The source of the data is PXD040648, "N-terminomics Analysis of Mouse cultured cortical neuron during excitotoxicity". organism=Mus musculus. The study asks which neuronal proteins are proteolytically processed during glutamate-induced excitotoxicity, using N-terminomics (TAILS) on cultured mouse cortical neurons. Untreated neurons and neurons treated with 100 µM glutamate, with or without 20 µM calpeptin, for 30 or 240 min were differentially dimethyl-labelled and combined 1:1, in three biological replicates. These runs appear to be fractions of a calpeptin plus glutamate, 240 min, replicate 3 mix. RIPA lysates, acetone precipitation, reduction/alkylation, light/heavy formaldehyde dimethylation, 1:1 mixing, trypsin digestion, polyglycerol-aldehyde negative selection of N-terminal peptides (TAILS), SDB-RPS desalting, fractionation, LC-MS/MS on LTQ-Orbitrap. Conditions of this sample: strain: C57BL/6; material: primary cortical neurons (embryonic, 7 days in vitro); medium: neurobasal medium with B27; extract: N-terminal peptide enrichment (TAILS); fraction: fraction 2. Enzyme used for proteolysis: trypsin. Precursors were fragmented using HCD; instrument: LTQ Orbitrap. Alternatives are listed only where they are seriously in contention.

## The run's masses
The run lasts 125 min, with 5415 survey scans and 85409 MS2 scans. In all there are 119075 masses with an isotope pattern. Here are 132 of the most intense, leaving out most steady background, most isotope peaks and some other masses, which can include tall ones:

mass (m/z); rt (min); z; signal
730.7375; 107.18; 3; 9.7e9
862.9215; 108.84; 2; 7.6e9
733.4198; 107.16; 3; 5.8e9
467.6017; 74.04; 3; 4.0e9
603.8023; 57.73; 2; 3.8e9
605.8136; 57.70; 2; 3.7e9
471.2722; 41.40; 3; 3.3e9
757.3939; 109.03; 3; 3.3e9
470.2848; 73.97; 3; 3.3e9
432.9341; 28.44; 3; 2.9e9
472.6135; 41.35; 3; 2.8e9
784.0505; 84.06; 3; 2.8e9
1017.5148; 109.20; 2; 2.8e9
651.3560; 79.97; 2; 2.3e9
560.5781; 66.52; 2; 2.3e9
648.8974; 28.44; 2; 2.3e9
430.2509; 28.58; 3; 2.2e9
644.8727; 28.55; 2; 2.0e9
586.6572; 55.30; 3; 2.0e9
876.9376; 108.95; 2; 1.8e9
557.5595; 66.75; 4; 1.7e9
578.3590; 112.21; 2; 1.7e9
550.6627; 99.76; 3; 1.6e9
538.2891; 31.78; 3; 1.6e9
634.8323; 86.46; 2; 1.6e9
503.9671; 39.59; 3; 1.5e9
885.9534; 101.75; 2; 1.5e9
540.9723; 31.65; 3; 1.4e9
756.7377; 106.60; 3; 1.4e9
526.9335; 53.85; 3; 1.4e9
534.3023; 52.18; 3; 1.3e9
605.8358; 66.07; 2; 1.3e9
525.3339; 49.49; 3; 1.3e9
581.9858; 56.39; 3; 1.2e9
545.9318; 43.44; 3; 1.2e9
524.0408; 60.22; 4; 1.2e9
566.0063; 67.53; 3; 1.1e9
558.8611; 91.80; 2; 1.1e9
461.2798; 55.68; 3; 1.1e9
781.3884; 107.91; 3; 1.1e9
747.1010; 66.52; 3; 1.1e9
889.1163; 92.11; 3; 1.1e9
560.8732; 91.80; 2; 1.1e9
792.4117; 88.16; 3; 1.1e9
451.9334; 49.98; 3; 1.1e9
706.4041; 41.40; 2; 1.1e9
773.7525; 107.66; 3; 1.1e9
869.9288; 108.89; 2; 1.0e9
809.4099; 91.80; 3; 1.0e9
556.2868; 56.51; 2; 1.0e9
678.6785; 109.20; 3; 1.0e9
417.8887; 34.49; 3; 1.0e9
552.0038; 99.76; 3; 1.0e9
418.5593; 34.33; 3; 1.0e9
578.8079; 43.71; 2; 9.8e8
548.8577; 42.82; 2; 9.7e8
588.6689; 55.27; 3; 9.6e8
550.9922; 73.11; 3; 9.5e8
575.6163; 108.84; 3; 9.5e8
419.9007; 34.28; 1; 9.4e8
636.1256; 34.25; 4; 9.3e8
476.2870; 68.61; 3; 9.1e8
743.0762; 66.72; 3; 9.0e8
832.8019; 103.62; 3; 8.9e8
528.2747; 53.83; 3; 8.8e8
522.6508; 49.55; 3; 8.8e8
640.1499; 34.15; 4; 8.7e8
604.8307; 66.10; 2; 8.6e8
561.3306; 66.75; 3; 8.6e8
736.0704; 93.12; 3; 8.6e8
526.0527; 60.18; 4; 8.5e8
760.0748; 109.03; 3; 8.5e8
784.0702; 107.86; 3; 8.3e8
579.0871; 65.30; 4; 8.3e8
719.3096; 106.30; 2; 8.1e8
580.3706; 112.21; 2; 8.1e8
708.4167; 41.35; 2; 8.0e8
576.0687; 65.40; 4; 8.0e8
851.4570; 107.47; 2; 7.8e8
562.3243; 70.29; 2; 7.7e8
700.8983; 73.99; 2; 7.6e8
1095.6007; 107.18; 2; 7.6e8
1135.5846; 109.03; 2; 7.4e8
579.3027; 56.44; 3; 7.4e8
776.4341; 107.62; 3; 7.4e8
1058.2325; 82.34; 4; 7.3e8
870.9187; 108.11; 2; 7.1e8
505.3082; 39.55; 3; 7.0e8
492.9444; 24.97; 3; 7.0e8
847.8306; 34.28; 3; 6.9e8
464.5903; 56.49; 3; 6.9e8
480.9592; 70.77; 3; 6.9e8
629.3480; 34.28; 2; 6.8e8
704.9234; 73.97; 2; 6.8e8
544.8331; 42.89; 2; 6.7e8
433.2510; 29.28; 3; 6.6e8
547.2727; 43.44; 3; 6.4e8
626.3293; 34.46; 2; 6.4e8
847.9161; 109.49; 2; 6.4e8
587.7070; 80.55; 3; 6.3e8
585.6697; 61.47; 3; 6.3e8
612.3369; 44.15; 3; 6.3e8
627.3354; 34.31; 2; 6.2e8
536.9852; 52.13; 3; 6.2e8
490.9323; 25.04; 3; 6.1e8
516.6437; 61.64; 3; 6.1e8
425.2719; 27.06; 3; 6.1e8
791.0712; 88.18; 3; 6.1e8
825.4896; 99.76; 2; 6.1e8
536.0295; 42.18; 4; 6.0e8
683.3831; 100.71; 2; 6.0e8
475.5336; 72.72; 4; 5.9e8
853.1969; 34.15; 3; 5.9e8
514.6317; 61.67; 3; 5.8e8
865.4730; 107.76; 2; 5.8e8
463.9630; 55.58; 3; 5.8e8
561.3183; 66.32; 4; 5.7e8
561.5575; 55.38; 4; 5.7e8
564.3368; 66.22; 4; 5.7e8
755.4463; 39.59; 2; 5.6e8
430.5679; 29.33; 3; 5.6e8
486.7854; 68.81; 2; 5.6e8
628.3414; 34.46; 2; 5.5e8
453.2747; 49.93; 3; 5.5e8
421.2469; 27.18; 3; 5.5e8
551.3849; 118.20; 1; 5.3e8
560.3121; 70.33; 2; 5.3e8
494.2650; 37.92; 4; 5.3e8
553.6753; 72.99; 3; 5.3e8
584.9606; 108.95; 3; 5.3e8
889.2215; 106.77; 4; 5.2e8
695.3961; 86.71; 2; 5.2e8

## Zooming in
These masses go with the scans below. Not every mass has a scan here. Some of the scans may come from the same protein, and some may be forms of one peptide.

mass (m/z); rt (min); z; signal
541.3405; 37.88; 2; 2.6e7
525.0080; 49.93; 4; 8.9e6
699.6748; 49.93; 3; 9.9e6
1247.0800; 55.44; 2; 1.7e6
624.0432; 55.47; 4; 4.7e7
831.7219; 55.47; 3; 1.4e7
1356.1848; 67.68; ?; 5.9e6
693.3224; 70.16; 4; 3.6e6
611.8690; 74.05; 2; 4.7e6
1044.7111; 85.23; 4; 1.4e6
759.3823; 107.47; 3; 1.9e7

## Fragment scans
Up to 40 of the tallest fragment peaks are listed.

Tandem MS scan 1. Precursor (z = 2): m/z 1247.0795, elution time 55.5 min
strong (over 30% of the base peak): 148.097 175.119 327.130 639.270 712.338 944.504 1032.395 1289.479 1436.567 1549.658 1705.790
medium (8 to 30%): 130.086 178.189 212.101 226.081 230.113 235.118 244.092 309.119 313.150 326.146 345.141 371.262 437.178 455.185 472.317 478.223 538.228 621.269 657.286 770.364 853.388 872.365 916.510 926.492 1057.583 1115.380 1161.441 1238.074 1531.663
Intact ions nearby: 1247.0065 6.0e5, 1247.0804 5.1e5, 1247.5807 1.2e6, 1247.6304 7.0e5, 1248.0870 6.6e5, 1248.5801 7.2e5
Top candidate: ENTQTTIK(+28.03)LFQEC(+57.02)C(+57.02)PHSTDR
Chance of being right: 90%
Marked peaks: 175.119 y1+ | 212.101 internal TQ-H2O | 226.081 b2-H2O+ | 230.113 internal TQ | 235.118 internal PH | 244.092 b2+ | 326.146 internal HST | 327.130 b3-H2O+ | 345.141 b3+ | 371.262 internal TIK(+28.03) | 455.185 b4-H2O+ | 478.223 y4+ | 538.228 internal PHSTD | 657.286 b6-H2O+ | 712.338 y6+ | 770.364 b7-H2O+ | 853.388 y13++ | 872.365 y7+ | 916.510 a8+ | 926.492 b8-H2O+ | 944.504 b8+ | 1032.395 y8+ | 1057.583 b9+ | 1161.441 y9+ | 1238.074 precursor-H2O++ | 1289.479 y10+ | 1436.567 y11+ | 1531.663 y12-H2O+ | 1549.658 y12+ | 1705.790 y13+

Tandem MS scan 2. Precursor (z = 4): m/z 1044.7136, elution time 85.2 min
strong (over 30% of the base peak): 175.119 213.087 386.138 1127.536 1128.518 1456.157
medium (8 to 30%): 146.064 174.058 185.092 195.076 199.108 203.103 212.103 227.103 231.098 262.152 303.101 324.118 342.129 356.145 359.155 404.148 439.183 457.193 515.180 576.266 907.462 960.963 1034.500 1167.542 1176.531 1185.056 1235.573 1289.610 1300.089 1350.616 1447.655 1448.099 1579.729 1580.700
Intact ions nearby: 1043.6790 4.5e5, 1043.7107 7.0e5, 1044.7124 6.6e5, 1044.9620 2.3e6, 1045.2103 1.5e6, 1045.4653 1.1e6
Top candidate: no confident match

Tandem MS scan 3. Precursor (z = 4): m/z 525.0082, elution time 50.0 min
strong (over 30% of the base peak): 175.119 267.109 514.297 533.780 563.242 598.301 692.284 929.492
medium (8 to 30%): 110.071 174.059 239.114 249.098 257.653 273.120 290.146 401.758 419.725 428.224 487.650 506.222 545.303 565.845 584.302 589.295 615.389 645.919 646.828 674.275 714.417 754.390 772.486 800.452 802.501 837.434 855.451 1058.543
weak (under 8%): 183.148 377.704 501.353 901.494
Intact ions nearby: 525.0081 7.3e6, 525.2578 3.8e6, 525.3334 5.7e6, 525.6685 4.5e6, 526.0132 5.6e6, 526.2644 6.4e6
Top candidate: HESGASIK(+28.03)IDEPLEGSEDR
Chance of being right: 80%
Also possible: something unlisted (confidence 20%)
Marked peaks: 110.071 imm. H | 175.119 y1+ | 239.114 a2+ | 249.098 b2-H2O+ | 267.109 b2+ | 273.120 y2-NH3+ | 290.146 y2+ | 419.725 b8++ | 506.222 y4+ | 533.780 b10++ | 563.242 y5+ | 589.295 b11-H2O++ | 598.301 b11++ | 646.828 b12++ | 674.275 y6-H2O+ | 692.284 y6+

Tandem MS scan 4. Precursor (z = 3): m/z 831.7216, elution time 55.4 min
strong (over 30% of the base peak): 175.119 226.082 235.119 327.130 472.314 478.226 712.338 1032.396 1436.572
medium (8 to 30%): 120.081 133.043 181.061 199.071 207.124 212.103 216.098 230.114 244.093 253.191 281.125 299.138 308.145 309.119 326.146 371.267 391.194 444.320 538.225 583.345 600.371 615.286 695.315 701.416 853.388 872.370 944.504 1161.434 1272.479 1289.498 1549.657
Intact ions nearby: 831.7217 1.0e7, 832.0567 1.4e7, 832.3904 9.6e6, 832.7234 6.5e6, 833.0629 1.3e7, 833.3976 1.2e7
Same neutral mass as scan 1, in a different charge state and at about the same time. The peaks in common include that scan's y6+, y7+, y8+, y9+, y10+, y11+, y12+ and y13++.
Top candidate: ENTQTTIK(+28.03)LFQEC(+57.02)C(+57.02)PHSTDR
Chance of being right: 90%
Marked peaks: 120.081 imm. F | 133.043 imm. C(cam) | 175.119 y1+ | 207.124 internal PH-CO | 212.103 internal TQ-H2O | 216.098 a2+ | 226.082 b2-H2O+ | 230.114 internal TQ | 235.119 internal PH | 244.093 b2+ | 299.138 y5-H2O++ | 308.145 y5++ | 326.146 internal HST | 327.130 b3-H2O+ | 371.267 internal TIK(+28.03) | 391.194 y3+ | 472.314 internal TTIK(+28.03) | 478.226 y4+ | 538.225 internal PHSTD | 615.286 y5+ | 695.315 y6-NH3+ | 712.338 y6+ | 853.388 y13++ | 872.370 y7+ | 944.504 b8+ | 1032.396 y8+ | 1161.434 y9+ | 1272.479 y10-NH3+ | 1289.498 y10+ | 1436.572 y11+ | 1549.657 y12+

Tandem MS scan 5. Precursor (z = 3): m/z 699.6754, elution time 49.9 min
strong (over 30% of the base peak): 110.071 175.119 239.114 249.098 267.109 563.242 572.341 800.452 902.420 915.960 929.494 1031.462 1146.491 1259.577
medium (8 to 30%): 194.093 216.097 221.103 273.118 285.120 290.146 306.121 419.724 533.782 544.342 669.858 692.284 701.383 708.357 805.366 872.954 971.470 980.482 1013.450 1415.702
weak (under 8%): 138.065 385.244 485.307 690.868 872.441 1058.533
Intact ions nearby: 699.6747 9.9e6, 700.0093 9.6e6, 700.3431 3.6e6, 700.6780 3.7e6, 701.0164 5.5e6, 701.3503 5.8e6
Top candidate: HESGASIK(+28.03)IDEPLEGSEDR
Chance of being right: 90%
Marked peaks: 110.071 imm. H | 175.119 y1+ | 216.097 internal SGA | 239.114 a2+ | 249.098 b2-H2O+ | 267.109 b2+ | 273.118 y2-NH3+ | 285.120 b6++ | 290.146 y2+ | 385.244 internal K(+28.03)ID | 419.724 b8++ | 533.782 b10++ | 563.242 y5+ | 692.284 y6+ | 708.357 y12++ | 805.366 y7+ | 872.441 y16++ | 902.420 y8+ | 915.960 y17++ | 971.470 y18-H2O++ | 980.482 y18++ | 1013.450 y9-H2O+ | 1031.462 y9+ | 1146.491 y10+ | 1259.577 y11+ | 1415.702 y12+

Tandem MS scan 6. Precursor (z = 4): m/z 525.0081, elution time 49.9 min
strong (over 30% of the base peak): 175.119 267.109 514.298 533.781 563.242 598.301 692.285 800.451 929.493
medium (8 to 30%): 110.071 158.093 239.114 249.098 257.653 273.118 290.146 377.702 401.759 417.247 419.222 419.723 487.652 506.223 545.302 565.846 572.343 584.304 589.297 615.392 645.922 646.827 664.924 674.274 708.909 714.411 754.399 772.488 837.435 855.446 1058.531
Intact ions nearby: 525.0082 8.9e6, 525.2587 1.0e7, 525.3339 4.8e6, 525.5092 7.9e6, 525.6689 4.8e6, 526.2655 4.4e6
The same neutral mass as scan 5, at another charge and at about the same time. The peaks in common include scan 5's b2+, b8++, b10++, y1+, y2+, y5+ and y6+.
Top candidate: HESGASIK(+28.03)IDEPLEGSEDR
Chance of being right: 80%
Also possible: something unlisted (confidence 20%)
Marked peaks: 110.071 imm. H | 158.093 y1-NH3+ | 175.119 y1+ | 239.114 a2+ | 249.098 b2-H2O+ | 267.109 b2+ | 273.118 y2-NH3+ | 290.146 y2+ | 419.723 b8++ | 506.223 y4+ | 533.781 b10++ | 563.242 y5+ | 589.297 b11-H2O++ | 598.301 b11++ | 646.827 b12++ | 674.274 y6-H2O+ | 692.285 y6+

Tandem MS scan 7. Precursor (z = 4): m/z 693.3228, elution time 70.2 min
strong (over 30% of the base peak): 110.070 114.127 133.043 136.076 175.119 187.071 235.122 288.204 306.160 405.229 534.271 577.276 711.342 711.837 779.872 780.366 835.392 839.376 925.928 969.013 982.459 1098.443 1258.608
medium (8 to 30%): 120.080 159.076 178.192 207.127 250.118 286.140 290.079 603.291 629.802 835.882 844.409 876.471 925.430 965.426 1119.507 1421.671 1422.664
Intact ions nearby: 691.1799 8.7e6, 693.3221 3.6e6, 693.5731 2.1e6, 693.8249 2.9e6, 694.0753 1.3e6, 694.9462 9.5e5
Top candidate: (+32.06)-SDAVEC(+57.02)LNYQHYK(+32.06)GSDFDC(+57.02)ELR
Chance of being right: 90%
Marked peaks: 110.070 imm. H | 120.080 imm. F | 133.043 imm. C(cam) | 136.076 imm. Y | 159.076 internal DA-CO | 175.119 y1+ | 187.071 internal DA | 207.127 a2+ | 235.122 b2+ | 286.140 internal DAV | 288.204 y2+ | 290.079 internal EC(+57.02) | 306.160 b3+ | 405.229 b4+ | 534.271 b5+ | 577.276 y4+ | 629.802 y10++ | 711.342 y11++ | 779.872 y12++ | 835.392 y13-NH3++ | 839.376 y6+ | 925.430 y14++ | 925.928 y14++ 13C | 982.459 y15++ | 1098.443 y9+ | 1258.608 y10+ | 1421.671 y11+ | 1422.664 y11+ 13C

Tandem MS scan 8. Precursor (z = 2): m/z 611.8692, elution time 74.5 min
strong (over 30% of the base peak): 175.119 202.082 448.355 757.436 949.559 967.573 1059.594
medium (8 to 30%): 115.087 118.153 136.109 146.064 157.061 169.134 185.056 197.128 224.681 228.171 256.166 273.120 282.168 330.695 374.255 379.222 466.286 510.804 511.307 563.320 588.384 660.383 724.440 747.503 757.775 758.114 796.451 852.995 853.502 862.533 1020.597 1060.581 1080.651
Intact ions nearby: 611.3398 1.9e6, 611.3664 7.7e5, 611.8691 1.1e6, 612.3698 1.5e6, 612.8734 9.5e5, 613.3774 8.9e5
Top candidate: (+28.03)-NLPLPPPPPPR
Chance of being right: 90%
Marked peaks: 115.087 a1+ | 175.119 y1+ | 228.171 a2+ | 256.166 b2+ | 282.168 y5++ | 330.695 y6++ | 379.222 y7++ | 660.383 y6+ | 757.436 y7+ | 853.502 y8-NH3+ | 967.573 y9+ | 1080.651 y10+

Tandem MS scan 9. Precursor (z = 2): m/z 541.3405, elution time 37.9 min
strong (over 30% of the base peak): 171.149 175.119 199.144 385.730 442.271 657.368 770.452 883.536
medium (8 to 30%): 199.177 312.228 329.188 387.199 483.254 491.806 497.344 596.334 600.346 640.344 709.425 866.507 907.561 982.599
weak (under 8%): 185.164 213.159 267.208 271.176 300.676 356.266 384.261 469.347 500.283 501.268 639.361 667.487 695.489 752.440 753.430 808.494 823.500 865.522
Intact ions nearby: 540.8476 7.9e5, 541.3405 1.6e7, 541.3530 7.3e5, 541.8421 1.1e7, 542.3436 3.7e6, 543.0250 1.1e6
Top candidate: VVLIGGK(+28.03)PDR
Chance of being right: 90%
Marked peaks: 171.149 a2+ | 175.119 y1+ | 185.164 internal VL-CO | 199.144 b2+ | 213.159 internal VL | 271.176 internal GGK(+28.03) | 300.676 y5++ | 312.228 b3+ | 329.188 y6++ | 384.261 internal IGGK(+28.03) | 385.730 y7++ | 387.199 y3+ | 442.271 y8++ | 491.806 y9++ | 600.346 y5+ | 639.361 y6-H2O+ | 640.344 y6-NH3+ | 657.368 y6+ | 752.440 y7-H2O+ | 753.430 y7-NH3+ | 770.452 y7+ | 865.522 y8-H2O+ | 866.507 y8-NH3+ | 883.536 y8+ | 907.561 b9+ | 982.599 y9+

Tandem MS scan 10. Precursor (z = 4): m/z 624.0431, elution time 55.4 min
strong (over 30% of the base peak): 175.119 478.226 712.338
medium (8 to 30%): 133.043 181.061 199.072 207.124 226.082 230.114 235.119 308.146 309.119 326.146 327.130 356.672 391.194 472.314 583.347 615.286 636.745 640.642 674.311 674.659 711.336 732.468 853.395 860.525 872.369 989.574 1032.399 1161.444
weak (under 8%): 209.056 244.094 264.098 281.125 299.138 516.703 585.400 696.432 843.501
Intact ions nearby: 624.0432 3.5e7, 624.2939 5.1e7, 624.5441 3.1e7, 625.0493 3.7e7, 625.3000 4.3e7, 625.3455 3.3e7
Same neutral mass as scan 4, at another charge and at about the same time. The peaks in common include that scan's y4+, y5+, y5++, y6+, y7+, y8+, y9+ and y13++.
Top candidate: ENTQTTIK(+28.03)LFQEC(+57.02)C(+57.02)PHSTDR
Chance of being right: 85%
Also possible: something unlisted (confidence 15%)
Marked peaks: 133.043 imm. C(cam) | 175.119 y1+ | 207.124 internal PH-CO | 226.082 b2-H2O+ | 230.114 internal TQ | 235.119 internal PH | 244.094 b2+ | 299.138 y5-H2O++ | 308.146 y5++ | 326.146 internal HST | 327.130 b3-H2O+ | 356.672 y6++ | 391.194 y3+ | 472.314 internal TTIK(+28.03) | 478.226 y4+ | 516.703 y8++ | 615.286 y5+ | 636.745 y10-NH3++ | 640.642 y15+++ | 712.338 y6+ | 853.395 y13++ | 872.369 y7+ | 1032.399 y8+ | 1161.444 y9+

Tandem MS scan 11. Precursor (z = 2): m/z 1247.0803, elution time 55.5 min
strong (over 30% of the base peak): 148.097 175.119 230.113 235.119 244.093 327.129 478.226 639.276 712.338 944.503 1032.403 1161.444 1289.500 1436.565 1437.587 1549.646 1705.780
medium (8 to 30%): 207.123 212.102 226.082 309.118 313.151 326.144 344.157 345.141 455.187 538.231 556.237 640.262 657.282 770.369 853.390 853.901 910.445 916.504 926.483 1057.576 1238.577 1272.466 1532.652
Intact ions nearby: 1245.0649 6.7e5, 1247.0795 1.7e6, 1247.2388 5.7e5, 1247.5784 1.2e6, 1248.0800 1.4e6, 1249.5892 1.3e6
The same precursor as scan 1 and at about the same time. Shared peaks include scan 1's y6+, y8+, y9+, y10+, y11+, y12+, y13+ and y13++.
Top candidate: ENTQTTIK(+28.03)LFQEC(+57.02)C(+57.02)PHSTDR
Chance of being right: 90%
Marked peaks: 175.119 y1+ | 207.123 internal PH-CO | 212.102 internal TQ-H2O | 226.082 b2-H2O+ | 230.113 internal TQ | 235.119 internal PH | 244.093 b2+ | 326.144 internal HST | 327.129 b3-H2O+ | 344.157 internal NTQ | 345.141 b3+ | 455.187 b4-H2O+ | 478.226 y4+ | 556.237 b5-H2O+ | 657.282 b6-H2O+ | 712.338 y6+ | 770.369 b7-H2O+ | 853.390 y13++ | 916.504 a8+ | 944.503 b8+ | 1032.403 y8+ | 1161.444 y9+ | 1238.577 precursor-NH3++ | 1272.466 y10-NH3+ | 1289.500 y10+ | 1436.565 y11+ | 1549.646 y12+ | 1705.780 y13+

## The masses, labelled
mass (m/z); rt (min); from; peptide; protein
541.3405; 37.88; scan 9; VVLIGGK(+28.03)PDR; Hnrnpk
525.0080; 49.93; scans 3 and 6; HESGASIK(+28.03)IDEPLEGSEDR (uncertain); Hnrnpk, if the peptide is right
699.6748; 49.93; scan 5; HESGASIK(+28.03)IDEPLEGSEDR; Hnrnpk
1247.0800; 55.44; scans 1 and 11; ENTQTTIK(+28.03)LFQEC(+57.02)C(+57.02)PHSTDR; Hnrnpk
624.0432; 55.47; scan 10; ENTQTTIK(+28.03)LFQEC(+57.02)C(+57.02)PHSTDR; Hnrnpk
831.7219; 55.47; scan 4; ENTQTTIK(+28.03)LFQEC(+57.02)C(+57.02)PHSTDR; Hnrnpk
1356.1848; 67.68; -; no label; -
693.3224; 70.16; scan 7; (+32.06)-SDAVEC(+57.02)LNYQHYK(+32.06)GSDFDC(+57.02)ELR; Hnrnpk
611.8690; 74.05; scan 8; (+28.03)-NLPLPPPPPPR; Hnrnpk
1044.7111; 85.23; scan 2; no label; -
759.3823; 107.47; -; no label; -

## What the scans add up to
- Scans 1, 4, 5, 7, 8, 9, 10 and 11: 5 peptides of Heterogeneous nuclear ribonucleoprotein K (Hnrnpk, P61979). These scans cover residues 127-148, 172-201, 306-316 and 415-433 of its 463 residues. Scans 3 and 6 may belong here too.